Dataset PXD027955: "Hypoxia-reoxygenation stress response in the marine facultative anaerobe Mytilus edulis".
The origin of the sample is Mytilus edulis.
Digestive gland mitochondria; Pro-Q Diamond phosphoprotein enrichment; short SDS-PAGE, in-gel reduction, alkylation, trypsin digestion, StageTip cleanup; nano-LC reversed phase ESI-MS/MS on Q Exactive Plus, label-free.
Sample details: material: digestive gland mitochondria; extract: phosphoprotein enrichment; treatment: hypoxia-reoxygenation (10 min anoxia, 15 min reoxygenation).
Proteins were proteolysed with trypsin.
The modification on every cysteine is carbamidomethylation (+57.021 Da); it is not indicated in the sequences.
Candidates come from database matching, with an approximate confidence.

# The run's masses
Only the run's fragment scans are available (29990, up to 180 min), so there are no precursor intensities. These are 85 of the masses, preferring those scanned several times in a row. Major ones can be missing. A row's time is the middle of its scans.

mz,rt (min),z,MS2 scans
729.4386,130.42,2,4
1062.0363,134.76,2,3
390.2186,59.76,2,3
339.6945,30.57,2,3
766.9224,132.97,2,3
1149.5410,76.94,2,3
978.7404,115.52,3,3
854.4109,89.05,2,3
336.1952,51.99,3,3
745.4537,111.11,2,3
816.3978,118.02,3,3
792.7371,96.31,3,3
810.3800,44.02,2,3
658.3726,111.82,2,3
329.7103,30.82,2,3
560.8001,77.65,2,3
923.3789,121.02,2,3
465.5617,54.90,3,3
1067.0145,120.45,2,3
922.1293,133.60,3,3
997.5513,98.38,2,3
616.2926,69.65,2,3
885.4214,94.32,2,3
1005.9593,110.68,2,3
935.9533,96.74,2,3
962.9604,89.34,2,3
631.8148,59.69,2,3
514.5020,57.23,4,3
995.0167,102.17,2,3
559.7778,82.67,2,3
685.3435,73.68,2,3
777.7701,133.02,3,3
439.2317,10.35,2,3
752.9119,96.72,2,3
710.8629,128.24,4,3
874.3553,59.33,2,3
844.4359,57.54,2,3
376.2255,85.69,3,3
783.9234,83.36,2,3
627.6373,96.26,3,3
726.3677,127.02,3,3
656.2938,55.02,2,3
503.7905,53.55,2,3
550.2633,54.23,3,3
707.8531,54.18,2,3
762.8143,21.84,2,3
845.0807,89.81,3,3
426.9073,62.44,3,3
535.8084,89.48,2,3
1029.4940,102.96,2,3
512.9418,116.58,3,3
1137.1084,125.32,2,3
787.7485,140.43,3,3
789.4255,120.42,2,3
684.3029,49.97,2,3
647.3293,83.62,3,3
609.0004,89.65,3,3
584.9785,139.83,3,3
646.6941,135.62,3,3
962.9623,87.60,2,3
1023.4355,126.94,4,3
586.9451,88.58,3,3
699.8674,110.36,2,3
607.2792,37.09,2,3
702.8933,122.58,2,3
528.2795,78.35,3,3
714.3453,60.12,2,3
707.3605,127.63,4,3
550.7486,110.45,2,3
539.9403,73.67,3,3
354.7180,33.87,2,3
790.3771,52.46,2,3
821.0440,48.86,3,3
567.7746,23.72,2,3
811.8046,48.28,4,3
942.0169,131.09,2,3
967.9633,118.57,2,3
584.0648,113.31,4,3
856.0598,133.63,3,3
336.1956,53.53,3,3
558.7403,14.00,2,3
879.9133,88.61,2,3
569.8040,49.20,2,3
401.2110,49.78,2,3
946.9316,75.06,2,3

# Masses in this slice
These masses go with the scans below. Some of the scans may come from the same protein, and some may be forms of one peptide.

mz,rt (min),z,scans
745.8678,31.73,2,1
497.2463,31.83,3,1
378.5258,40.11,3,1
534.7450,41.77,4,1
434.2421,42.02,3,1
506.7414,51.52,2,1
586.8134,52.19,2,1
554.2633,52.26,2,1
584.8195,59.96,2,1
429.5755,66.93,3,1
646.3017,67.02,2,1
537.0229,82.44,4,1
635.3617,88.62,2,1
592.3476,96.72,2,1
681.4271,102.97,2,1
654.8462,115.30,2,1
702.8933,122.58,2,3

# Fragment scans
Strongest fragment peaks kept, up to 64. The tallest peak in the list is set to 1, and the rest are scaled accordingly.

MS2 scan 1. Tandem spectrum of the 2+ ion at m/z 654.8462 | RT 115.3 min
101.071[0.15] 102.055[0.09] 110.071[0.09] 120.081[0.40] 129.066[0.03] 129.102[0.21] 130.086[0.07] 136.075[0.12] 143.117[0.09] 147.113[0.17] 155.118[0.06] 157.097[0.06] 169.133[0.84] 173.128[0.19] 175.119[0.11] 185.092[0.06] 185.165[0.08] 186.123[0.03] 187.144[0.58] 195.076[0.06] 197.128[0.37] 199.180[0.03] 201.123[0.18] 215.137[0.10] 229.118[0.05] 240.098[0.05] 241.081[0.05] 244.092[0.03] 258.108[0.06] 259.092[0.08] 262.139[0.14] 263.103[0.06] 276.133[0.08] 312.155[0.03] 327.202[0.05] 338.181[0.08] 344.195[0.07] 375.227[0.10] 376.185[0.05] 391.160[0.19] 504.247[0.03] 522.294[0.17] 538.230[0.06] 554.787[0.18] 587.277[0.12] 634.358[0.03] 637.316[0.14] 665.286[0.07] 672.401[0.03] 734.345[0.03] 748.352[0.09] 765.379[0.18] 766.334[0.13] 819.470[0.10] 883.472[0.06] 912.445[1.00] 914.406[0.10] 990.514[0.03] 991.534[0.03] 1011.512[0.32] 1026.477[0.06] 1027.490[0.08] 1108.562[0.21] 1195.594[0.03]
Top candidate: LSPVFQDFLDK (prob. 0.99)
Marked peaks:
101.071[0.15](immonium Q) 102.055[0.09](none) 110.071[0.09](none) 120.081[0.40](immonium F) 129.066[0.03](none) 129.102[0.21](y1-H2O) 130.086[0.07](y1-NH3) 136.075[0.12](none) 143.117[0.09](none) 147.113[0.17](y1) 155.118[0.06](none) 157.097[0.06](int(SP-CO)) 169.133[0.84](int(PV-CO)) 173.128[0.19](a2) 175.119[0.11](none) 185.092[0.06](int(SP)) 185.165[0.08](none) 186.123[0.03](none) 187.144[0.58](none) 195.076[0.06](none) 197.128[0.37](int(PV)) 199.180[0.03](none) 201.123[0.18](b2) 215.137[0.10](none) 229.118[0.05](int(LD)) 240.098[0.05](none) 241.081[0.05](none) 244.092[0.03](int(QD)) 258.108[0.06](none) 259.092[0.08](none) 262.139[0.14](y2) 263.103[0.06](int(DF)) 276.133[0.08](int(FQ)) 312.155[0.03](none) 327.202[0.05](none) 338.181[0.08](none) 344.195[0.07](int(PVF)) 375.227[0.10](y3) 376.185[0.05](int(DFL)) 391.160[0.19](int(FQD)) 504.247[0.03](int(QDFL)) 522.294[0.17](y4) 538.230[0.06](int(FQDF)) 554.787[0.18](y9^2) 587.277[0.12](int(PVFQD)) 634.358[0.03](none) 637.316[0.14](y5) 665.286[0.07](none) 672.401[0.03](none) 734.345[0.03](int(PVFQDF)) 748.352[0.09](y6-NH3) 765.379[0.18](y6) 766.334[0.13](none) 819.470[0.10](none) 883.472[0.06](none) 912.445[1.00](y7) 914.406[0.10](none) 990.514[0.03](none) 991.534[0.03](none) 1011.512[0.32](y8) 1026.477[0.06](none) 1027.490[0.08](none) 1108.562[0.21](y9) 1195.594[0.03](y10)

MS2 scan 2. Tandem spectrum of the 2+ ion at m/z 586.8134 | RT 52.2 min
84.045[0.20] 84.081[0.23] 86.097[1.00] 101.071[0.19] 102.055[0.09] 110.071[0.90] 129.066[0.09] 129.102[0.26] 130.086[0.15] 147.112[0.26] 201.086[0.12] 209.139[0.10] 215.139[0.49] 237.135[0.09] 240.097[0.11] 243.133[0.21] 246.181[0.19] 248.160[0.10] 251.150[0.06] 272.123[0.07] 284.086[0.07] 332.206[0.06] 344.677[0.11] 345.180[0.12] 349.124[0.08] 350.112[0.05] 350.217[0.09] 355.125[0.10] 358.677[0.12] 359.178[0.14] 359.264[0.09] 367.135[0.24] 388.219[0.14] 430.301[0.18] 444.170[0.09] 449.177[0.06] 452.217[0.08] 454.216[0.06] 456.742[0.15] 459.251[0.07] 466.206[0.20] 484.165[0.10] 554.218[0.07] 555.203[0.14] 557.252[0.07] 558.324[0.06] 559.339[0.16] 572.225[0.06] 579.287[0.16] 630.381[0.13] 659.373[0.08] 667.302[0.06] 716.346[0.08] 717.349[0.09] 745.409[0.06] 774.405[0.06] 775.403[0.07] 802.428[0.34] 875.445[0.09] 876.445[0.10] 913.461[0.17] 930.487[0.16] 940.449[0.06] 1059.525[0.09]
Top candidate: IEQGDAEAIVK (prob. 0.99)
Marked peaks:
84.045[0.20](immonium E-H2O) 84.081[0.23](immonium K-NH3) 86.097[1.00](immonium L/I) 101.071[0.19](immonium Q) 102.055[0.09](immonium E) 110.071[0.90](none) 129.066[0.09](none) 129.102[0.26](y1-H2O) 130.086[0.15](y1-NH3) 147.112[0.26](y1) 201.086[0.12](none) 209.139[0.10](none) 215.139[0.49](a2) 237.135[0.09](none) 240.097[0.11](none) 243.133[0.21](b2) 246.181[0.19](y2) 248.160[0.10](none) 251.150[0.06](none) 272.123[0.07](int(AEA)) 284.086[0.07](none) 332.206[0.06](none) 344.677[0.11](none) 345.180[0.12](none) 349.124[0.08](none) 350.112[0.05](none) 350.217[0.09](none) 355.125[0.10](none) 358.677[0.12](none) 359.178[0.14](none) 359.264[0.09](y3) 367.135[0.24](none) 388.219[0.14](none) 430.301[0.18](y4) 444.170[0.09](none) 449.177[0.06](none) 452.217[0.08](none) 454.216[0.06](none) 456.742[0.15](y9-H2O^2) 459.251[0.07](none) 466.206[0.20](none) 484.165[0.10](none) 554.218[0.07](none) 555.203[0.14](none) 557.252[0.07](none) 558.324[0.06](none) 559.339[0.16](y5) 572.225[0.06](none) 579.287[0.16](none) 630.381[0.13](y6) 659.373[0.08](none) 667.302[0.06](none) 716.346[0.08](none) 717.349[0.09](none) 745.409[0.06](y7) 774.405[0.06](none) 775.403[0.07](none) 802.428[0.34](y8) 875.445[0.09](none) 876.445[0.10](none) 913.461[0.17](y9-NH3) 930.487[0.16](y9) 940.449[0.06](none) 1059.525[0.09](y10)
Likely co-fragmented peptide: DNHVLHVTDTGIGM(+15.99)TK/3 at m/z 585.29, with y2 248.16, b3 367.14, y4 452.22, b4 466.21, b5 579.29, b6 716.35

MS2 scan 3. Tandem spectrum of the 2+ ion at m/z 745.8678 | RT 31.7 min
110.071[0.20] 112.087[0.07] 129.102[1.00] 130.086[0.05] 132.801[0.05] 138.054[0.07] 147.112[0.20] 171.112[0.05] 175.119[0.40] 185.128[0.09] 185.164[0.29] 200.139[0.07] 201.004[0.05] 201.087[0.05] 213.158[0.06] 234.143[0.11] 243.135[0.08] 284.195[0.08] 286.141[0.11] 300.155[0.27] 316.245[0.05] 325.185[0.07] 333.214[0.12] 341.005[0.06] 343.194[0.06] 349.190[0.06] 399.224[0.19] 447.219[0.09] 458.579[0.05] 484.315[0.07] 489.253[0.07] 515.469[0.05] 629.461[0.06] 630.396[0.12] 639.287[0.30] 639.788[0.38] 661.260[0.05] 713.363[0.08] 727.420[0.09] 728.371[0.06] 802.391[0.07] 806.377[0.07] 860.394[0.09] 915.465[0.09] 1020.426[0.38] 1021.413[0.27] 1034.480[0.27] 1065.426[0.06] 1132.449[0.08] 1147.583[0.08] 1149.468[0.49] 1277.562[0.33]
Top candidate: VIKECNEQWQR isolated at M+1 (prob. 0.99)
Marked peaks:
110.071[0.20](none) 112.087[0.07](immonium R-NH3) 129.102[1.00](none) 130.086[0.05](none) 132.801[0.05](none) 138.054[0.07](none) 147.112[0.20](none) 171.112[0.05](none) 175.119[0.40](y1) 185.128[0.09](none) 185.164[0.29](a2) 200.139[0.07](none) 201.004[0.05](none) 201.087[0.05](none) 213.158[0.06](b2) 234.143[0.11](none) 243.135[0.08](none) 284.195[0.08](none) 286.141[0.11](none) 300.155[0.27](none) 316.245[0.05](none) 325.185[0.07](none) 333.214[0.12](none) 341.005[0.06](none) 343.194[0.06](none) 349.190[0.06](none) 399.224[0.19](none) 447.219[0.09](none) 458.579[0.05](none) 484.315[0.07](none) 489.253[0.07](y3) 515.469[0.05](none) 629.461[0.06](none) 630.396[0.12](none) 639.287[0.30](y9^2) 639.788[0.38](y9^2 isotope) 661.260[0.05](none) 713.363[0.08](none) 727.420[0.09](none) 728.371[0.06](none) 802.391[0.07](none) 806.377[0.07](none) 860.394[0.09](y6) 915.465[0.09](none) 1020.426[0.38](y7) 1021.413[0.27](none) 1034.480[0.27](none) 1065.426[0.06](none) 1132.449[0.08](y8-NH3) 1147.583[0.08](none) 1149.468[0.49](y8) 1277.562[0.33](y9)

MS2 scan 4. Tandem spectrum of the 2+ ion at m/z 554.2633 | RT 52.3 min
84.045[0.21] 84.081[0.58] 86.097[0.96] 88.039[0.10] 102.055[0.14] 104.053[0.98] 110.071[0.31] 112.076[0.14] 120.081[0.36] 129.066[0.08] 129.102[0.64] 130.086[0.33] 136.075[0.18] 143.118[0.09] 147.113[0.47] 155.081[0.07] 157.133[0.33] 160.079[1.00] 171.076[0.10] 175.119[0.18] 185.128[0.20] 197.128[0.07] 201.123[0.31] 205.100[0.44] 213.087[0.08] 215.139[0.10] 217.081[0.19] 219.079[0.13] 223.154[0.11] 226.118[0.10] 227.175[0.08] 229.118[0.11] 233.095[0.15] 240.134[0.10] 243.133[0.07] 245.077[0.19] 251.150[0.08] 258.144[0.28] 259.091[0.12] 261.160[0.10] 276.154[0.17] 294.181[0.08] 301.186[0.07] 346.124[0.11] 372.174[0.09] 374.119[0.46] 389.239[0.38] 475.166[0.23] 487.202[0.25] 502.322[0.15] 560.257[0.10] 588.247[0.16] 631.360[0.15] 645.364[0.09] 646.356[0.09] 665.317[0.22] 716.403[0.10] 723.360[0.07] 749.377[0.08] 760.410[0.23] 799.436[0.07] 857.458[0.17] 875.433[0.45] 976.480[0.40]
Top candidate: MTDEEIIEK (prob. 0.99)
Marked peaks:
84.045[0.21](immonium E-H2O) 84.081[0.58](immonium K-NH3) 86.097[0.96](immonium L/I) 88.039[0.10](immonium D) 102.055[0.14](immonium E) 104.053[0.98](immonium M) 110.071[0.31](none) 112.076[0.14](none) 120.081[0.36](none) 129.066[0.08](none) 129.102[0.64](y1-H2O) 130.086[0.33](y1-NH3) 136.075[0.18](none) 143.118[0.09](none) 147.113[0.47](y1) 155.081[0.07](none) 157.133[0.33](none) 160.079[1.00](none) 171.076[0.10](none) 175.119[0.18](none) 185.128[0.20](none) 197.128[0.07](none) 201.123[0.31](none) 205.100[0.44](a2) 213.087[0.08](none) 215.139[0.10](none) 217.081[0.19](none) 219.079[0.13](none) 223.154[0.11](none) 226.118[0.10](none) 227.175[0.08](none) 229.118[0.11](none) 233.095[0.15](b2) 240.134[0.10](none) 243.133[0.07](none) 245.077[0.19](none) 251.150[0.08](none) 258.144[0.28](y2-H2O) 259.091[0.12](none) 261.160[0.10](none) 276.154[0.17](y2) 294.181[0.08](none) 301.186[0.07](none) 346.124[0.11](int(TDE)) 372.174[0.09](int(EEI)) 374.119[0.46](int(DEE)) 389.239[0.38](y3) 475.166[0.23](int(TDEE)) 487.202[0.25](int(DEEI)) 502.322[0.15](y4) 560.257[0.10](none) 588.247[0.16](none) 631.360[0.15](y5) 645.364[0.09](none) 646.356[0.09](none) 665.317[0.22](none) 716.403[0.10](none) 723.360[0.07](none) 749.377[0.08](none) 760.410[0.23](y6) 799.436[0.07](none) 857.458[0.17](none) 875.433[0.45](y7) 976.480[0.40](y8)

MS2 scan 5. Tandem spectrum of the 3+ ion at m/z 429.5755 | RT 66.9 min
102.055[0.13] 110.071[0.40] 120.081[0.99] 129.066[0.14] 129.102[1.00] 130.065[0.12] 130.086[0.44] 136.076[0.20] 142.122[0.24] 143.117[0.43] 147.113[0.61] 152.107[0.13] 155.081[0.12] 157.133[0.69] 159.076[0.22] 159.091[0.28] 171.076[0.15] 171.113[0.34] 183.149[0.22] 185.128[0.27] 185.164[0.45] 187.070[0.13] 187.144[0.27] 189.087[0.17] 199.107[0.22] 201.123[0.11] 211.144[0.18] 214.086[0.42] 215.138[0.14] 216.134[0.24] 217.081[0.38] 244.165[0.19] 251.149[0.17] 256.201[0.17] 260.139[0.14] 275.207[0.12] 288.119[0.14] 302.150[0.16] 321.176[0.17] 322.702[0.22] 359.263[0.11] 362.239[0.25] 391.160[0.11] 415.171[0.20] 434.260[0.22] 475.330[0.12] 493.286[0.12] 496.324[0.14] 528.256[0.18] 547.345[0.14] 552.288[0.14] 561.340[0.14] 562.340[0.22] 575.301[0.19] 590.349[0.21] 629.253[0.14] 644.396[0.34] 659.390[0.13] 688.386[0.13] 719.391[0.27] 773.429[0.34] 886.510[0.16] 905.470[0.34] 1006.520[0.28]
Top candidate: LTDALNYHLVK (prob. 0.99)
Marked peaks:
102.055[0.13](none) 110.071[0.40](immonium H) 120.081[0.99](none) 129.066[0.14](none) 129.102[1.00](y1-H2O) 130.065[0.12](none) 130.086[0.44](y1-NH3) 136.076[0.20](immonium Y) 142.122[0.24](none) 143.117[0.43](none) 147.113[0.61](y1) 152.107[0.13](none) 155.081[0.12](none) 157.133[0.69](none) 159.076[0.22](none) 159.091[0.28](none) 171.076[0.15](none) 171.113[0.34](none) 183.149[0.22](none) 185.128[0.27](none) 185.164[0.45](none) 187.070[0.13](none) 187.144[0.27](a2) 189.087[0.17](none) 199.107[0.22](none) 201.123[0.11](none) 211.144[0.18](none) 214.086[0.42](none) 215.138[0.14](b2) 216.134[0.24](none) 217.081[0.38](none) 244.165[0.19](none) 251.149[0.17](none) 256.201[0.17](none) 260.139[0.14](none) 275.207[0.12](none) 288.119[0.14](none) 302.150[0.16](none) 321.176[0.17](none) 322.702[0.22](none) 359.263[0.11](y3) 362.239[0.25](none) 391.160[0.11](none) 415.171[0.20](none) 434.260[0.22](none) 475.330[0.12](none) 493.286[0.12](none) 496.324[0.14](y4) 528.256[0.18](none) 547.345[0.14](none) 552.288[0.14](none) 561.340[0.14](none) 562.340[0.22](none) 575.301[0.19](none) 590.349[0.21](none) 629.253[0.14](none) 644.396[0.34](none) 659.390[0.13](y5) 688.386[0.13](none) 719.391[0.27](none) 773.429[0.34](y6) 886.510[0.16](y7) 905.470[0.34](none) 1006.520[0.28](none)

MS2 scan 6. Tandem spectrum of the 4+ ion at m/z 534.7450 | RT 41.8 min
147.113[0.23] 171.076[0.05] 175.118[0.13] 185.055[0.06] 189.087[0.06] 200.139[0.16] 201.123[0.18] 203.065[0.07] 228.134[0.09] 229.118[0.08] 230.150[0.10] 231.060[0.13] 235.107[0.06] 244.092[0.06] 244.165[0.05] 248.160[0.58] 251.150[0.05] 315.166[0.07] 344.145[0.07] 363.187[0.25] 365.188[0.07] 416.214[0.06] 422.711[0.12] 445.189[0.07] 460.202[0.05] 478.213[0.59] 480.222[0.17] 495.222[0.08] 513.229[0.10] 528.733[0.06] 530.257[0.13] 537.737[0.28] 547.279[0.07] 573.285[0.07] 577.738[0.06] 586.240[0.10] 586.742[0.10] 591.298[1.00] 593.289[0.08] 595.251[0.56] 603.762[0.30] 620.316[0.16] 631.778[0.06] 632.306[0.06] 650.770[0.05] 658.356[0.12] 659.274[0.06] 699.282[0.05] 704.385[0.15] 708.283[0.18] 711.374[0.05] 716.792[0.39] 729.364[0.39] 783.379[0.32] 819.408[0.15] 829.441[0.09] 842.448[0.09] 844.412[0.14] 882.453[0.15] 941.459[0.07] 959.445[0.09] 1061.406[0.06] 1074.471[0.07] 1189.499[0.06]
Top candidate: KGETNKADDDDQDIIDDTK (prob. 0.99)
Marked peaks:
147.113[0.23](y1) 171.076[0.05](none) 175.118[0.13](none) 185.055[0.06](none) 189.087[0.06](none) 200.139[0.16](int(KA)) 201.123[0.18](int(DI-CO)) 203.065[0.07](int(DD-CO)) 228.134[0.09](none) 229.118[0.08](int(DI)) 230.150[0.10](y2-H2O) 231.060[0.13](int(DD)) 235.107[0.06](none) 244.092[0.06](int(DQ)) 244.165[0.05](none) 248.160[0.58](y2) 251.150[0.05](none) 315.166[0.07](b3) 344.145[0.07](int(IDD)) 363.187[0.25](y3) 365.188[0.07](none) 416.214[0.06](b4) 422.711[0.12](b8^2) 445.189[0.07](int(IDDT)) 460.202[0.05](y4-H2O) 478.213[0.59](y4) 480.222[0.17](b9^2) 495.222[0.08](none) 513.229[0.10](b5-NH3) 528.733[0.06](b10-H2O^2) 530.257[0.13](b5) 537.737[0.28](b10^2) 547.279[0.07](none) 573.285[0.07](y5-H2O) 577.738[0.06](none) 586.240[0.10](b11-H2O^2) 586.742[0.10](b11-NH3^2) 591.298[1.00](y5) 593.289[0.08](none) 595.251[0.56](b11^2) 603.762[0.30](none) 620.316[0.16](none) 631.778[0.06](none) 632.306[0.06](none) 650.770[0.05](b12-NH3^2) 658.356[0.12](b6) 659.274[0.06](b12^2) 699.282[0.05](none) 704.385[0.15](y6) 708.283[0.18](b13-NH3^2) 711.374[0.05](b7-H2O) 716.792[0.39](b13^2) 729.364[0.39](none) 783.379[0.32](none) 819.408[0.15](y7) 829.441[0.09](none) 842.448[0.09](none) 844.412[0.14](b8) 882.453[0.15](none) 941.459[0.07](none) 959.445[0.09](b9) 1061.406[0.06](none) 1074.471[0.07](b10) 1189.499[0.06](b11)

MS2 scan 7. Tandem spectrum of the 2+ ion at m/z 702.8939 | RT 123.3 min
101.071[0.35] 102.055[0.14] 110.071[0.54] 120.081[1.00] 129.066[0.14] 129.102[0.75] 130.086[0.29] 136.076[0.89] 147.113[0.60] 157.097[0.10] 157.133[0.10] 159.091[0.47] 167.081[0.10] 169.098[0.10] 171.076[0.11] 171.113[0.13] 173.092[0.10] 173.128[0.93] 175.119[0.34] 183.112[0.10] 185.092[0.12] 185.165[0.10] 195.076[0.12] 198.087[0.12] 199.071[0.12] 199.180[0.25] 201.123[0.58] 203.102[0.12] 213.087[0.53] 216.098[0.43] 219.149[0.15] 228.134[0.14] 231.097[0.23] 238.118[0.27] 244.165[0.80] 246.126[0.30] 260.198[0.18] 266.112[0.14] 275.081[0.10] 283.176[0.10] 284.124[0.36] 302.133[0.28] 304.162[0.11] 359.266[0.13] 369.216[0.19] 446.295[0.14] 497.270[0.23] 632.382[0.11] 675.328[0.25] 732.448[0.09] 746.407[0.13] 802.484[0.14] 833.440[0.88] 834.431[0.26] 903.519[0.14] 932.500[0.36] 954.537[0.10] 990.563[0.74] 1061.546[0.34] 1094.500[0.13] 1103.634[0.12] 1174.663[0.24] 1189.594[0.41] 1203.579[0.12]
Top candidate: ETALSTAVWSVLK (prob. 0.99)
Marked peaks:
101.071[0.35](none) 102.055[0.14](a1) 110.071[0.54](none) 120.081[1.00](none) 129.066[0.14](none) 129.102[0.75](y1-H2O) 130.086[0.29](y1-NH3) 136.076[0.89](none) 147.113[0.60](y1) 157.097[0.10](none) 157.133[0.10](none) 159.091[0.47](immonium W) 167.081[0.10](none) 169.098[0.10](none) 171.076[0.11](none) 171.113[0.13](none) 173.092[0.10](none) 173.128[0.93](none) 175.119[0.34](none) 183.112[0.10](none) 185.092[0.12](none) 185.165[0.10](none) 195.076[0.12](none) 198.087[0.12](none) 199.071[0.12](none) 199.180[0.25](none) 201.123[0.58](none) 203.102[0.12](a2) 213.087[0.53](b2-H2O) 216.098[0.43](none) 219.149[0.15](none) 228.134[0.14](none) 231.097[0.23](b2) 238.118[0.27](none) 244.165[0.80](none) 246.126[0.30](none) 260.198[0.18](y2) 266.112[0.14](none) 275.081[0.10](none) 283.176[0.10](none) 284.124[0.36](b3-H2O) 302.133[0.28](b3) 304.162[0.11](none) 359.266[0.13](y3) 369.216[0.19](none) 446.295[0.14](y4) 497.270[0.23](none) 632.382[0.11](y5) 675.328[0.25](none) 732.448[0.09](none) 746.407[0.13](none) 802.484[0.14](y7) 833.440[0.88](none) 834.431[0.26](none) 903.519[0.14](y8) 932.500[0.36](none) 954.537[0.10](none) 990.563[0.74](y9) 1061.546[0.34](none) 1094.500[0.13](none) 1103.634[0.12](y10) 1174.663[0.24](y11) 1189.594[0.41](none) 1203.579[0.12](none)

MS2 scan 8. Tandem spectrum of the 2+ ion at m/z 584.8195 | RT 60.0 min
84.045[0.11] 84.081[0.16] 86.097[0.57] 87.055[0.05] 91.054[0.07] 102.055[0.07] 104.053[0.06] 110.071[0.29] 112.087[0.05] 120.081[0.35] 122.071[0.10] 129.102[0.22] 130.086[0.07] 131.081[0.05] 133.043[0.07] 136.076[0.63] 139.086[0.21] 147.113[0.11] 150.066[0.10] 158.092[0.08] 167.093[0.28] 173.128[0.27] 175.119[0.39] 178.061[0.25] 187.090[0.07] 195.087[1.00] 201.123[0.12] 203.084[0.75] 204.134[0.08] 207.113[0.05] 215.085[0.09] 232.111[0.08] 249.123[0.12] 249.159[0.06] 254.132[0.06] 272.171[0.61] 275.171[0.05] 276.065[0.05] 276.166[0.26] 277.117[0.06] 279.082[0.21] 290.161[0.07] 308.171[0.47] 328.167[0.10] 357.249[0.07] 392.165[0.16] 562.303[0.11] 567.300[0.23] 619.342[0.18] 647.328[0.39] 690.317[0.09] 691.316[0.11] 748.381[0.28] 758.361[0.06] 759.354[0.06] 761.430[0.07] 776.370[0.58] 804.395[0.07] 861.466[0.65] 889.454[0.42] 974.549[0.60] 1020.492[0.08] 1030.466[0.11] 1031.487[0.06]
Top candidate: GHLLETLETR (prob. 0.99)
Marked peaks:
84.045[0.11](immonium E-H2O) 84.081[0.16](none) 86.097[0.57](immonium L/I) 87.055[0.05](none) 91.054[0.07](none) 102.055[0.07](immonium E) 104.053[0.06](none) 110.071[0.29](immonium H) 112.087[0.05](immonium R-NH3) 120.081[0.35](none) 122.071[0.10](none) 129.102[0.22](none) 130.086[0.07](none) 131.081[0.05](none) 133.043[0.07](none) 136.076[0.63](none) 139.086[0.21](none) 147.113[0.11](none) 150.066[0.10](none) 158.092[0.08](y1-NH3) 167.093[0.28](a2) 173.128[0.27](none) 175.119[0.39](y1) 178.061[0.25](none) 187.090[0.07](none) 195.087[1.00](b2) 201.123[0.12](none) 203.084[0.75](none) 204.134[0.08](none) 207.113[0.05](none) 215.085[0.09](none) 232.111[0.08](none) 249.123[0.12](none) 249.159[0.06](none) 254.132[0.06](none) 272.171[0.61](none) 275.171[0.05](none) 276.065[0.05](none) 276.166[0.26](y2) 277.117[0.06](none) 279.082[0.21](none) 290.161[0.07](b3-H2O) 308.171[0.47](b3) 328.167[0.10](none) 357.249[0.07](none) 392.165[0.16](none) 562.303[0.11](none) 567.300[0.23](none) 619.342[0.18](y5) 647.328[0.39](none) 690.317[0.09](none) 691.316[0.11](none) 748.381[0.28](y6) 758.361[0.06](none) 759.354[0.06](none) 761.430[0.07](none) 776.370[0.58](none) 804.395[0.07](none) 861.466[0.65](y7) 889.454[0.42](none) 974.549[0.60](y8) 1020.492[0.08](none) 1030.466[0.11](none) 1031.487[0.06](none)
Likely co-fragmented peptide: M(+15.99)MIEGMNVAR/2 at m/z 584.27, with b2 279.08, b3 392.17, y6 647.33, y7 776.37, y8 889.45, y9 1020.49

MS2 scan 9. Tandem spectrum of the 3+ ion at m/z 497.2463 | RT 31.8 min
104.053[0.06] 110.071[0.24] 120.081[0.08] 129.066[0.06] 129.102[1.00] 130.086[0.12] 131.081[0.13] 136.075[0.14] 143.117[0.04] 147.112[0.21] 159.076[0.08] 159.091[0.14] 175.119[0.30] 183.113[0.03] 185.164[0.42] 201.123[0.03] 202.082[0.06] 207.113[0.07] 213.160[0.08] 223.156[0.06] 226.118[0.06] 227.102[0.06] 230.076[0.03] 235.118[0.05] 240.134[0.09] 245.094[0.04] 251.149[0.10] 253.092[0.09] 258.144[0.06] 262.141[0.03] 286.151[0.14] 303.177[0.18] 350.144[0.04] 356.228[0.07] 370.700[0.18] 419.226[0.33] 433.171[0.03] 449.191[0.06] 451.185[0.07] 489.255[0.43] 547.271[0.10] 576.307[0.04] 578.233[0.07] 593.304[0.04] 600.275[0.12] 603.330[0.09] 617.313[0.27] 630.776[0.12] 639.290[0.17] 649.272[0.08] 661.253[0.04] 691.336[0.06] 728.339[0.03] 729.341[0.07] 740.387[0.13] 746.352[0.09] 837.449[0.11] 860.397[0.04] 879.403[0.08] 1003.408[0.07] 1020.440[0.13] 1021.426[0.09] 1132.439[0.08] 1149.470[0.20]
Top candidate: VIKECNEQWQR (prob. 0.99)
Marked peaks:
104.053[0.06](none) 110.071[0.24](none) 120.081[0.08](none) 129.066[0.06](none) 129.102[1.00](none) 130.086[0.12](none) 131.081[0.13](none) 136.075[0.14](none) 143.117[0.04](none) 147.112[0.21](none) 159.076[0.08](none) 159.091[0.14](immonium W) 175.119[0.30](y1) 183.113[0.03](none) 185.164[0.42](a2) 201.123[0.03](none) 202.082[0.06](none) 207.113[0.07](none) 213.160[0.08](b2) 223.156[0.06](none) 226.118[0.06](none) 227.102[0.06](none) 230.076[0.03](none) 235.118[0.05](none) 240.134[0.09](none) 245.094[0.04](none) 251.149[0.10](none) 253.092[0.09](none) 258.144[0.06](none) 262.141[0.03](none) 286.151[0.14](y2-NH3) 303.177[0.18](y2) 350.144[0.04](none) 356.228[0.07](none) 370.700[0.18](none) 419.226[0.33](none) 433.171[0.03](none) 449.191[0.06](none) 451.185[0.07](none) 489.255[0.43](y3) 547.271[0.10](none) 576.307[0.04](none) 578.233[0.07](none) 593.304[0.04](none) 600.275[0.12](none) 603.330[0.09](none) 617.313[0.27](y4) 630.776[0.12](y9-NH3^2) 639.290[0.17](y9^2) 649.272[0.08](none) 661.253[0.04](none) 691.336[0.06](none) 728.339[0.03](y5-H2O) 729.341[0.07](none) 740.387[0.13](none) 746.352[0.09](y5) 837.449[0.11](none) 860.397[0.04](y6) 879.403[0.08](none) 1003.408[0.07](y7-NH3) 1020.440[0.13](none) 1021.426[0.09](none) 1132.439[0.08](y8-NH3) 1149.470[0.20](y8)

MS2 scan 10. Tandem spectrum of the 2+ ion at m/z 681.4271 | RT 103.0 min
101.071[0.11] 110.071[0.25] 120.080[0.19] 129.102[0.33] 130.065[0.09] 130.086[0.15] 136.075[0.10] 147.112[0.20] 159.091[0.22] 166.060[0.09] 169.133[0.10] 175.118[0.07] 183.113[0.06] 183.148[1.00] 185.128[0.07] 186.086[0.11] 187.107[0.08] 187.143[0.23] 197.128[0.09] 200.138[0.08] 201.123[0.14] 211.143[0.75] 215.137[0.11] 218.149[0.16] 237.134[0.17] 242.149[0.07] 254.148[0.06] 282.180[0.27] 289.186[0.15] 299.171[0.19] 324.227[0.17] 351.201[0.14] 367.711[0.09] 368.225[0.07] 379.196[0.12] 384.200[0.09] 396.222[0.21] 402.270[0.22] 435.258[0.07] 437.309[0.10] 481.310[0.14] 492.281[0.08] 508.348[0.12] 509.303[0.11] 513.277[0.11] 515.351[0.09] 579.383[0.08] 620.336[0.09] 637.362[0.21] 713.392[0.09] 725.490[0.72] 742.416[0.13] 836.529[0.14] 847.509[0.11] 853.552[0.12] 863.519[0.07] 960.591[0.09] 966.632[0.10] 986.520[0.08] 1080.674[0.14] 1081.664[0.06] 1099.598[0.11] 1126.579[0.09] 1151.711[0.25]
Top candidate: PLANLQPLILAAK (prob. 0.99)
Marked peaks:
101.071[0.11](immonium Q) 110.071[0.25](none) 120.080[0.19](none) 129.102[0.33](y1-H2O) 130.065[0.09](none) 130.086[0.15](y1-NH3) 136.075[0.10](none) 147.112[0.20](y1) 159.091[0.22](none) 166.060[0.09](none) 169.133[0.10](none) 175.118[0.07](none) 183.113[0.06](none) 183.148[1.00](a2) 185.128[0.07](int(LA)) 186.086[0.11](int(AN)) 187.107[0.08](none) 187.143[0.23](none) 197.128[0.09](none) 200.138[0.08](y2-H2O) 201.123[0.14](y2-NH3) 211.143[0.75](b2) 215.137[0.11](none) 218.149[0.16](y2) 237.134[0.17](none) 242.149[0.07](int(LQ)) 254.148[0.06](none) 282.180[0.27](b3) 289.186[0.15](y3) 299.171[0.19](int(LAN)) 324.227[0.17](int(PLI)) 351.201[0.14](none) 367.711[0.09](none) 368.225[0.07](a4) 379.196[0.12](b4-NH3) 384.200[0.09](none) 396.222[0.21](b4) 402.270[0.22](y4) 435.258[0.07](none) 437.309[0.10](int(PLIL)) 481.310[0.14](a5) 492.281[0.08](b5-NH3) 508.348[0.12](int(PLILA)) 509.303[0.11](b5) 513.277[0.11](none) 515.351[0.09](y5) 579.383[0.08](int(PLILAA)) 620.336[0.09](b6-NH3) 637.362[0.21](b6) 713.392[0.09](none) 725.490[0.72](y7) 742.416[0.13](none) 836.529[0.14](y8-NH3) 847.509[0.11](b8) 853.552[0.12](y8) 863.519[0.07](none) 960.591[0.09](b9) 966.632[0.10](y9) 986.520[0.08](none) 1080.674[0.14](y10) 1081.664[0.06](none) 1099.598[0.11](none) 1126.579[0.09](none) 1151.711[0.25](y11)

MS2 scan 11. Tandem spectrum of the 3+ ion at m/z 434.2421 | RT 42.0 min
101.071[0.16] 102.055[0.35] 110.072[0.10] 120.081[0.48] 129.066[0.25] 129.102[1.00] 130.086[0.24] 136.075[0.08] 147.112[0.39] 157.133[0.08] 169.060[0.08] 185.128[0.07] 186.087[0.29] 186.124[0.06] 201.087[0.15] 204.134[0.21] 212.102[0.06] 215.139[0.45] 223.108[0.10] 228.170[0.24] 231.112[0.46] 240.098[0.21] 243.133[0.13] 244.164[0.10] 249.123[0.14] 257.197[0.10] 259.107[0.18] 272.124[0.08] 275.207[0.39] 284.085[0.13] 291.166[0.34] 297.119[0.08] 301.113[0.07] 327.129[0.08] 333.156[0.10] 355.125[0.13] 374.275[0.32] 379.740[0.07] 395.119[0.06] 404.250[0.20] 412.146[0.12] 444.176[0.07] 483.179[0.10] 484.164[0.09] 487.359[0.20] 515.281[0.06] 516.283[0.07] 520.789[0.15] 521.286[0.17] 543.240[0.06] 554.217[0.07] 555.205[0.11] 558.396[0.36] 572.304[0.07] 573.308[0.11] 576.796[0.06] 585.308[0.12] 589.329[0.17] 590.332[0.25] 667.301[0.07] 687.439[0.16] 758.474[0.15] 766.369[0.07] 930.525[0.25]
Against scan 2, this peptide measures about 128.09 Da heavier. Recurring here: scan 2's b2 and y1. Shifted by that mass: that scan's y2 to 374.28 (y3 here), y3 to 487.36 (y4 here), y4 to 558.40 (y5 here), y5 to 687.44 (y6 here), y6 to 758.47 (y7 here).
Top candidate: IEQGDAEAIVKK (prob. 0.99)
Marked peaks:
101.071[0.16](immonium Q) 102.055[0.35](immonium E) 110.072[0.10](none) 120.081[0.48](none) 129.066[0.25](none) 129.102[1.00](y1-H2O) 130.086[0.24](y1-NH3) 136.075[0.08](none) 147.112[0.39](y1) 157.133[0.08](none) 169.060[0.08](none) 185.128[0.07](none) 186.087[0.29](none) 186.124[0.06](none) 201.087[0.15](none) 204.134[0.21](none) 212.102[0.06](none) 215.139[0.45](a2) 223.108[0.10](none) 228.170[0.24](none) 231.112[0.46](none) 240.098[0.21](none) 243.133[0.13](b2) 244.164[0.10](none) 249.123[0.14](none) 257.197[0.10](y2-H2O) 259.107[0.18](none) 272.124[0.08](int(AEA)) 275.207[0.39](y2) 284.085[0.13](none) 291.166[0.34](none) 297.119[0.08](none) 301.113[0.07](int(QGD)) 327.129[0.08](none) 333.156[0.10](none) 355.125[0.13](none) 374.275[0.32](y3) 379.740[0.07](y7^2) 395.119[0.06](none) 404.250[0.20](none) 412.146[0.12](none) 444.176[0.07](none) 483.179[0.10](none) 484.164[0.09](none) 487.359[0.20](y4) 515.281[0.06](none) 516.283[0.07](none) 520.789[0.15](y10-H2O^2) 521.286[0.17](y10-NH3^2) 543.240[0.06](b5) 554.217[0.07](none) 555.205[0.11](none) 558.396[0.36](y5) 572.304[0.07](none) 573.308[0.11](none) 576.796[0.06](none) 585.308[0.12](y11-H2O^2) 589.329[0.17](none) 590.332[0.25](none) 667.301[0.07](none) 687.439[0.16](y6) 758.474[0.15](y7) 766.369[0.07](none) 930.525[0.25](y9)

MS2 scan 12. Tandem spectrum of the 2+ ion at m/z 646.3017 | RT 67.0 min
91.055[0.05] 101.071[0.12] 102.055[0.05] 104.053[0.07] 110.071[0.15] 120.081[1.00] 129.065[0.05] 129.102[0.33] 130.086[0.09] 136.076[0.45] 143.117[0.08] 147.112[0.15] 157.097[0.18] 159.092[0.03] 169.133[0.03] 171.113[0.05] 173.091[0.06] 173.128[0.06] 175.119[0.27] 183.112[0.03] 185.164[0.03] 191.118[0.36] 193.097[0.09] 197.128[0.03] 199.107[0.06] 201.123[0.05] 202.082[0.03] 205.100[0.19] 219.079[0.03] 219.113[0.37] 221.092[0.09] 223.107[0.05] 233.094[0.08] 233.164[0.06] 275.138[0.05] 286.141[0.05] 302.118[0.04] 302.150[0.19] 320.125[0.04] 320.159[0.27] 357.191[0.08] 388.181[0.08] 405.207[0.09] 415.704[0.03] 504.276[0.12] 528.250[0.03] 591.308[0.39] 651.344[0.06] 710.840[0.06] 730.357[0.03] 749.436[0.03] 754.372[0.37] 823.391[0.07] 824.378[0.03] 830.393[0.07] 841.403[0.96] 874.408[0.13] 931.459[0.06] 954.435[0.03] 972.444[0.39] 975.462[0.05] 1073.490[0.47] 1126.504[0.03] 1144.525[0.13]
Top candidate: FATMSYSVTER (prob. 0.99)
Marked peaks:
91.055[0.05](none) 101.071[0.12](none) 102.055[0.05](immonium E) 104.053[0.07](immonium M) 110.071[0.15](none) 120.081[1.00](immonium F) 129.065[0.05](none) 129.102[0.33](none) 130.086[0.09](none) 136.076[0.45](immonium Y) 143.117[0.08](none) 147.112[0.15](none) 157.097[0.18](none) 159.092[0.03](none) 169.133[0.03](none) 171.113[0.05](none) 173.091[0.06](int(AT)) 173.128[0.06](int(VT-CO)) 175.119[0.27](y1) 183.112[0.03](int(VT-H2O)) 185.164[0.03](none) 191.118[0.36](a2) 193.097[0.09](none) 197.128[0.03](none) 199.107[0.06](none) 201.123[0.05](int(VT)) 202.082[0.03](none) 205.100[0.19](int(TM-CO)) 219.079[0.03](int(MS)) 219.113[0.37](b2) 221.092[0.09](none) 223.107[0.05](none) 233.094[0.08](int(TM)) 233.164[0.06](none) 275.138[0.05](none) 286.141[0.05](none) 302.118[0.04](int(TMS-H2O)) 302.150[0.19](b3-H2O) 320.125[0.04](int(TMS)) 320.159[0.27](b3) 357.191[0.08](none) 388.181[0.08](y3-NH3) 405.207[0.09](y3) 415.704[0.03](none) 504.276[0.12](y4) 528.250[0.03](none) 591.308[0.39](y5) 651.344[0.06](none) 710.840[0.06](none) 730.357[0.03](none) 749.436[0.03](none) 754.372[0.37](y6) 823.391[0.07](y7-H2O) 824.378[0.03](y7-NH3) 830.393[0.07](none) 841.403[0.96](y7) 874.408[0.13](none) 931.459[0.06](none) 954.435[0.03](y8-H2O) 972.444[0.39](y8) 975.462[0.05](none) 1073.490[0.47](y9) 1126.504[0.03](none) 1144.525[0.13](y10)

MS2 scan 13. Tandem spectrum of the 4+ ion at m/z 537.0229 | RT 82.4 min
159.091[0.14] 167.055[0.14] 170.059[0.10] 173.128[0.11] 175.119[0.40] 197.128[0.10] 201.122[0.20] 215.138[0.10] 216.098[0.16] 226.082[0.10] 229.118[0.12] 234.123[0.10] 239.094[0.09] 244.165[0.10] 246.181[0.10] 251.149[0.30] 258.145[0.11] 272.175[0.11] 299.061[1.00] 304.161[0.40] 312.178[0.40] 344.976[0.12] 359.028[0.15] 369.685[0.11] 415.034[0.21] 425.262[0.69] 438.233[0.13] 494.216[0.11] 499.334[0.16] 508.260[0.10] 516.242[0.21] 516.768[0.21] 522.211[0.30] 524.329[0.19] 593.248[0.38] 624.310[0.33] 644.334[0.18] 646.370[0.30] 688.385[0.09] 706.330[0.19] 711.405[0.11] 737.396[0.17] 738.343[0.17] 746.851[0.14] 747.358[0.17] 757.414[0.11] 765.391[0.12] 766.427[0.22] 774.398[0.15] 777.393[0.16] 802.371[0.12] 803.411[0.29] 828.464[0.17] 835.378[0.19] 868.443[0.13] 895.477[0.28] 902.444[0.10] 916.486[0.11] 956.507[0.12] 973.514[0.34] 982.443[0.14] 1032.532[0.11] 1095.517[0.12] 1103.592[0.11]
Top candidate: ECLHALEFLHENQVIHR (prob. 0.99)
Marked peaks:
159.091[0.14](none) 167.055[0.14](none) 170.059[0.10](none) 173.128[0.11](none) 175.119[0.40](y1) 197.128[0.10](none) 201.122[0.20](none) 215.138[0.10](none) 216.098[0.16](none) 226.082[0.10](none) 229.118[0.12](none) 234.123[0.10](none) 239.094[0.09](none) 244.165[0.10](none) 246.181[0.10](none) 251.149[0.30](none) 258.145[0.11](none) 272.175[0.11](none) 299.061[1.00](none) 304.161[0.40](none) 312.178[0.40](y2) 344.976[0.12](none) 359.028[0.15](none) 369.685[0.11](none) 415.034[0.21](none) 425.262[0.69](y3) 438.233[0.13](none) 494.216[0.11](none) 499.334[0.16](none) 508.260[0.10](y8-NH3^2) 516.242[0.21](none) 516.768[0.21](y8^2) 522.211[0.30](b4-H2O) 524.329[0.19](y4) 593.248[0.38](b5-H2O) 624.310[0.33](none) 644.334[0.18](none) 646.370[0.30](none) 688.385[0.09](none) 706.330[0.19](b6-H2O) 711.405[0.11](none) 737.396[0.17](none) 738.343[0.17](b12-H2O^2) 746.851[0.14](none) 747.358[0.17](none) 757.414[0.11](none) 765.391[0.12](none) 766.427[0.22](y6) 774.398[0.15](none) 777.393[0.16](none) 802.371[0.12](b13-H2O^2) 803.411[0.29](none) 828.464[0.17](none) 835.378[0.19](b7-H2O) 868.443[0.13](none) 895.477[0.28](y7) 902.444[0.10](none) 916.486[0.11](none) 956.507[0.12](none) 973.514[0.34](none) 982.443[0.14](b8-H2O) 1032.532[0.11](y8) 1095.517[0.12](none) 1103.592[0.11](none)

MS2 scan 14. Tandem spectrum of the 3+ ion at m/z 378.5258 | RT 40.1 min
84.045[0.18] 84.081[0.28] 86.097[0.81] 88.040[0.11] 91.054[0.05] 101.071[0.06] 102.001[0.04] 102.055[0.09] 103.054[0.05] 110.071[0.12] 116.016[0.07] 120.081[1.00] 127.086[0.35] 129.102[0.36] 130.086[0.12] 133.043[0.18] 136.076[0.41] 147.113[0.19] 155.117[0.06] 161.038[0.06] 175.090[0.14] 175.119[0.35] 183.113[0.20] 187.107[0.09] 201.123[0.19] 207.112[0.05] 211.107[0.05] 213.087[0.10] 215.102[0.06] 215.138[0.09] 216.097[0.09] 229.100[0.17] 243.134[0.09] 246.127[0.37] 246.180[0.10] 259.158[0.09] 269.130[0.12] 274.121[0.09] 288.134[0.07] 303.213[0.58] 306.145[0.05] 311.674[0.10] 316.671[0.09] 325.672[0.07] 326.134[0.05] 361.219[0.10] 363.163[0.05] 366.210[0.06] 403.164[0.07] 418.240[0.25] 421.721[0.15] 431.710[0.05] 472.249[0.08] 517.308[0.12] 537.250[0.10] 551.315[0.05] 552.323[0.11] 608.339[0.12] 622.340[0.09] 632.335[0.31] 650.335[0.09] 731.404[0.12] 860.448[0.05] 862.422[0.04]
Top candidate: CLEVDVDKR (prob. 0.99)
Marked peaks:
84.045[0.18](immonium E-H2O) 84.081[0.28](immonium K-NH3) 86.097[0.81](immonium L/I) 88.040[0.11](immonium D) 91.054[0.05](none) 101.071[0.06](none) 102.001[0.04](none) 102.055[0.09](immonium E) 103.054[0.05](none) 110.071[0.12](none) 116.016[0.07](none) 120.081[1.00](none) 127.086[0.35](none) 129.102[0.36](none) 130.086[0.12](none) 133.043[0.18](a1) 136.076[0.41](none) 147.113[0.19](none) 155.117[0.06](none) 161.038[0.06](none) 175.090[0.14](none) 175.119[0.35](y1) 183.113[0.20](none) 187.107[0.09](none) 201.123[0.19](none) 207.112[0.05](none) 211.107[0.05](none) 213.087[0.10](none) 215.102[0.06](none) 215.138[0.09](none) 216.097[0.09](none) 229.100[0.17](none) 243.134[0.09](none) 246.127[0.37](a2) 246.180[0.10](none) 259.158[0.09](y4^2) 269.130[0.12](none) 274.121[0.09](b2) 288.134[0.07](none) 303.213[0.58](y2) 306.145[0.05](none) 311.674[0.10](none) 316.671[0.09](y5^2) 325.672[0.07](none) 326.134[0.05](none) 361.219[0.10](none) 363.163[0.05](none) 366.210[0.06](y6^2) 403.164[0.07](b3) 418.240[0.25](y3) 421.721[0.15](y7-H2O^2) 431.710[0.05](none) 472.249[0.08](none) 517.308[0.12](y4) 537.250[0.10](none) 551.315[0.05](none) 552.323[0.11](none) 608.339[0.12](none) 622.340[0.09](none) 632.335[0.31](y5) 650.335[0.09](none) 731.404[0.12](y6) 860.448[0.05](y7) 862.422[0.04](none)

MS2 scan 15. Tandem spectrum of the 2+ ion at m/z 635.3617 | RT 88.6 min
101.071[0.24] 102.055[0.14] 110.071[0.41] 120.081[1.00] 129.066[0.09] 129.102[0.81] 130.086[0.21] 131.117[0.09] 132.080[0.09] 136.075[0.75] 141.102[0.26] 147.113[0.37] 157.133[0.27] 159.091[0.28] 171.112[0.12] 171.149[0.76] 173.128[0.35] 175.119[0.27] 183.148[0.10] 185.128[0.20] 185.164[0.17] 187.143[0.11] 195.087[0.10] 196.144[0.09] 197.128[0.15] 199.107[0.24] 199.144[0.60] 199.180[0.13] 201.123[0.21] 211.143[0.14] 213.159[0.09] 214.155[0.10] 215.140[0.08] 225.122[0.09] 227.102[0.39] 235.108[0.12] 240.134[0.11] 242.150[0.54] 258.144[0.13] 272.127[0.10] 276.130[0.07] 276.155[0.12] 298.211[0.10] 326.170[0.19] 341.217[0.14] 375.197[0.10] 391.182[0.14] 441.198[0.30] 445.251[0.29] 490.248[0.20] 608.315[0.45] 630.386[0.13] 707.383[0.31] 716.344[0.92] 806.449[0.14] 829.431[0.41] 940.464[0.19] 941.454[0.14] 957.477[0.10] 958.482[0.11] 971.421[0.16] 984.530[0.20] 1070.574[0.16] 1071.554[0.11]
Top candidate: VVIQLPEVDEK isolated at M+1 (prob. 0.99)
Marked peaks:
101.071[0.24](immonium Q) 102.055[0.14](immonium E) 110.071[0.41](none) 120.081[1.00](none) 129.066[0.09](none) 129.102[0.81](y1-H2O) 130.086[0.21](y1-NH3) 131.117[0.09](none) 132.080[0.09](none) 136.075[0.75](none) 141.102[0.26](none) 147.113[0.37](y1) 157.133[0.27](none) 159.091[0.28](none) 171.112[0.12](none) 171.149[0.76](a2) 173.128[0.35](none) 175.119[0.27](none) 183.148[0.10](none) 185.128[0.20](none) 185.164[0.17](none) 187.143[0.11](none) 195.087[0.10](none) 196.144[0.09](none) 197.128[0.15](none) 199.107[0.24](none) 199.144[0.60](b2) 199.180[0.13](none) 201.123[0.21](none) 211.143[0.14](none) 213.159[0.09](none) 214.155[0.10](none) 215.140[0.08](none) 225.122[0.09](none) 227.102[0.39](none) 235.108[0.12](none) 240.134[0.11](none) 242.150[0.54](none) 258.144[0.13](y2-H2O) 272.127[0.10](none) 276.130[0.07](none) 276.155[0.12](y2) 298.211[0.10](none) 326.170[0.19](int(PEV)) 341.217[0.14](int(VIQ)) 375.197[0.10](none) 391.182[0.14](y3) 441.198[0.30](int(PEVD)) 445.251[0.29](none) 490.248[0.20](y4) 608.315[0.45](none) 630.386[0.13](none) 707.383[0.31](none) 716.344[0.92](y6) 806.449[0.14](none) 829.431[0.41](y7) 940.464[0.19](y8-NH3) 941.454[0.14](none) 957.477[0.10](none) 958.482[0.11](none) 971.421[0.16](none) 984.530[0.20](none) 1070.574[0.16](y9) 1071.554[0.11](none)

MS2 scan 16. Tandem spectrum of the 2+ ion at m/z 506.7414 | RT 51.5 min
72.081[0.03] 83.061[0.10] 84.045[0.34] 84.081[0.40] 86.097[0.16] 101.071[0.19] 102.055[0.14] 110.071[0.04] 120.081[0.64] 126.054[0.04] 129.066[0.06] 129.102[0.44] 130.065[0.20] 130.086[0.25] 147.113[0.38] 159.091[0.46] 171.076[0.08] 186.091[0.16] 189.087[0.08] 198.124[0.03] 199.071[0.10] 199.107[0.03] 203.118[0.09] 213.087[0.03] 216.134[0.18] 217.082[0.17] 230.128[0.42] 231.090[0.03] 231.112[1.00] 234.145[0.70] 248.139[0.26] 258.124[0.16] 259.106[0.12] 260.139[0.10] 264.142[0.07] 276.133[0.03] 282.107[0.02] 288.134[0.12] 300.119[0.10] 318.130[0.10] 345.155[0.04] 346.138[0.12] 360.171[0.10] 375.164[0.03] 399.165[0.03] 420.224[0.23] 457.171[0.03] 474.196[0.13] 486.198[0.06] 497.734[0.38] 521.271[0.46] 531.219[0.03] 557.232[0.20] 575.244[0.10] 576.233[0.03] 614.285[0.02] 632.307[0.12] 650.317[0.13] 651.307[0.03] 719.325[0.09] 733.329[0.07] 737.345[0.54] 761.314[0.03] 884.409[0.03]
Top candidate: QFSETWSK (prob. 0.99)
Marked peaks:
72.081[0.03](none) 83.061[0.10](none) 84.045[0.34](immonium E-H2O) 84.081[0.40](immonium K-NH3) 86.097[0.16](none) 101.071[0.19](a1) 102.055[0.14](immonium E) 110.071[0.04](none) 120.081[0.64](immonium F) 126.054[0.04](none) 129.066[0.06](none) 129.102[0.44](y1-H2O) 130.065[0.20](none) 130.086[0.25](y1-NH3) 147.113[0.38](y1) 159.091[0.46](immonium W) 171.076[0.08](none) 186.091[0.16](none) 189.087[0.08](int(SE-CO)) 198.124[0.03](none) 199.071[0.10](int(SE-H2O)) 199.107[0.03](none) 203.118[0.09](none) 213.087[0.03](none) 216.134[0.18](y2-H2O) 217.082[0.17](int(SE)) 230.128[0.42](none) 231.090[0.03](none) 231.112[1.00](none) 234.145[0.70](y2) 248.139[0.26](a2) 258.124[0.16](b2-H2O) 259.106[0.12](b2-NH3) 260.139[0.10](int(TW-CO)) 264.142[0.07](none) 276.133[0.03](b2) 282.107[0.02](none) 288.134[0.12](int(TW)) 300.119[0.10](int(SET-H2O)) 318.130[0.10](int(SET)) 345.155[0.04](b3-H2O) 346.138[0.12](b3-NH3) 360.171[0.10](y6-H2O^2) 375.164[0.03](int(TWS)) 399.165[0.03](none) 420.224[0.23](y3) 457.171[0.03](none) 474.196[0.13](b4-H2O) 486.198[0.06](none) 497.734[0.38](precursor-H2O^2) 521.271[0.46](y4) 531.219[0.03](none) 557.232[0.20](none) 575.244[0.10](b5-H2O) 576.233[0.03](b5-NH3) 614.285[0.02](none) 632.307[0.12](y5-H2O) 650.317[0.13](y5) 651.307[0.03](none) 719.325[0.09](none) 733.329[0.07](none) 737.345[0.54](y6) 761.314[0.03](none) 884.409[0.03](y7)

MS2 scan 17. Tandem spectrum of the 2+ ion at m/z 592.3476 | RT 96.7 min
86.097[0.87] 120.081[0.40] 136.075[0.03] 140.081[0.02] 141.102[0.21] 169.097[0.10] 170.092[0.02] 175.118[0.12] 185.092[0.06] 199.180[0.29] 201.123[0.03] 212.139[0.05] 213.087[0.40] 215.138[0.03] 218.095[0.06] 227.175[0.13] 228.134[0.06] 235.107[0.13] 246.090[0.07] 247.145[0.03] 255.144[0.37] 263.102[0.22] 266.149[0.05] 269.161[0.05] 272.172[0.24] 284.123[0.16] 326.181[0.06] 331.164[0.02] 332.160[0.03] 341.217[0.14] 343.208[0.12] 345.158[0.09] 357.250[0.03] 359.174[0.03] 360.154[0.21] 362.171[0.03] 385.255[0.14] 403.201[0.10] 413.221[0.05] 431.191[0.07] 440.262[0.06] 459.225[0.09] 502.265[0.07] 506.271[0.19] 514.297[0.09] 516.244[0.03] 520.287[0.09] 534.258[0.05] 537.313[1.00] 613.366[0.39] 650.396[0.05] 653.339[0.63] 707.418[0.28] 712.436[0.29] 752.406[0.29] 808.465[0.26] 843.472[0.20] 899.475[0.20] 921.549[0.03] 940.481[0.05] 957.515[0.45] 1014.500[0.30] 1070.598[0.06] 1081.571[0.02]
Top candidate: ILNMVVEIPR (prob. 0.99)
Marked peaks:
86.097[0.87](immonium L/I) 120.081[0.40](none) 136.075[0.03](none) 140.081[0.02](none) 141.102[0.21](none) 169.097[0.10](none) 170.092[0.02](none) 175.118[0.12](y1) 185.092[0.06](none) 199.180[0.29](a2) 201.123[0.03](none) 212.139[0.05](none) 213.087[0.40](none) 215.138[0.03](none) 218.095[0.06](none) 227.175[0.13](b2) 228.134[0.06](none) 235.107[0.13](none) 246.090[0.07](none) 247.145[0.03](none) 255.144[0.37](y2-NH3) 263.102[0.22](none) 266.149[0.05](none) 269.161[0.05](none) 272.172[0.24](y2) 284.123[0.16](none) 326.181[0.06](none) 331.164[0.02](none) 332.160[0.03](none) 341.217[0.14](b3) 343.208[0.12](none) 345.158[0.09](int(NMV)) 357.250[0.03](none) 359.174[0.03](int(LNM)) 360.154[0.21](none) 362.171[0.03](none) 385.255[0.14](y3) 403.201[0.10](none) 413.221[0.05](none) 431.191[0.07](none) 440.262[0.06](none) 459.225[0.09](int(MVVE)) 502.265[0.07](none) 506.271[0.19](none) 514.297[0.09](y4) 516.244[0.03](none) 520.287[0.09](none) 534.258[0.05](none) 537.313[1.00](none) 613.366[0.39](y5) 650.396[0.05](none) 653.339[0.63](none) 707.418[0.28](none) 712.436[0.29](y6) 752.406[0.29](none) 808.465[0.26](none) 843.472[0.20](y7) 899.475[0.20](none) 921.549[0.03](none) 940.481[0.05](y8-NH3) 957.515[0.45](y8) 1014.500[0.30](none) 1070.598[0.06](y9) 1081.571[0.02](none)
Likely co-fragmented peptide: APDFVFYAPR/2 at m/z 591.80, with b2 169.10, b3 284.12, y3 343.21, b4 431.19, y4 506.27, y5 653.34, y6 752.41, y7 899.48, y8 1014.50

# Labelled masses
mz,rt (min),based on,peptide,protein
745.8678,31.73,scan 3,VIKECNEQWQR isolated at M+1,Inorganic pyrophosphatase (A0A8S3TC42)
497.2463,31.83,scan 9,VIKECNEQWQR,Inorganic pyrophosphatase (A0A8S3TC42)
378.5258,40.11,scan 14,CLEVDVDKR,non-specific serine/threonine protein kinase (A0A8S3VL10)
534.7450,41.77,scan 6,KGETNKADDDDQDIIDDTK,"Thioredoxin-related transmembrane protein 1,Thioredoxin-related transmembrane protein 4 (A0A8S3VL69)"
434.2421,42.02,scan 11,IEQGDAEAIVKK,Inorganic pyrophosphatase (A0A8S3TC42)
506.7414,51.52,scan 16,QFSETWSK,"Thioredoxin-related transmembrane protein 1,Thioredoxin-related transmembrane protein 4 (A0A8S3VL69)"
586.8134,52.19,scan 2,IEQGDAEAIVK,Inorganic pyrophosphatase (A0A8S3TC42)
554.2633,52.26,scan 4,MTDEEIIEK,non-specific serine/threonine protein kinase (A0A8S3VL10)
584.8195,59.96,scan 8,GHLLETLETR,Uncharacterized protein (A0A8S3T7F4)
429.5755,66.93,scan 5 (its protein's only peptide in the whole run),LTDALNYHLVK,TGFBI (A0A8S3QHE4) (rests on one peptide)
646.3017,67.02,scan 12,FATMSYSVTER,Inorganic pyrophosphatase (A0A8S3TC42)
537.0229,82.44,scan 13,ECLHALEFLHENQVIHR,non-specific serine/threonine protein kinase (A0A8S3VL10)
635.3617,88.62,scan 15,VVIQLPEVDEK isolated at M+1,Uncharacterized protein (A0A8S3T7F4)
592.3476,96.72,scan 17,ILNMVVEIPR,Inorganic pyrophosphatase (A0A8S3TC42)
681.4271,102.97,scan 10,PLANLQPLILAAK,non-specific serine/threonine protein kinase (A0A8S3VL10)
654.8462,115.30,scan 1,LSPVFQDFLDK,non-specific serine/threonine protein kinase (A0A8S3VL10)
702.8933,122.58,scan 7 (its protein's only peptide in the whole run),ETALSTAVWSVLK,"Mitoguardin 2,Mitoguardin,Mitoguardin 1 (A0A8S3Q7U6) (rests on one peptide)"

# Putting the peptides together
- Scans 1, 4, 10, 13 and 14: 5 peptides of non-specific serine/threonine protein kinase (MEDL_68198, A0A8S3VL10). These scans cover residues 294-302, 422-438, 540-559 and 576-588 of its 594 residues.
- Scans 2, 3, 9, 11, 12 and 17: 5 peptides of Inorganic pyrophosphatase (MEDL_43869, A0A8S3TC42). These scans cover residues 14-24, 60-69, 236-246 and 271-282 of its 304 residues.
- Scans 6 and 16: 2 peptides of Thioredoxin-related transmembrane protein 1,Thioredoxin-related transmembrane protein 4 (MEDL_69172, A0A8S3VL69). These scans cover residues 30-37 and 192-210 of its 254 residues.
- Scans 8 and 15: 2 peptides of Uncharacterized protein (MEDL_42676, A0A8S3T7F4). These scans cover residues 135-144 and 536-546 of its 580 residues.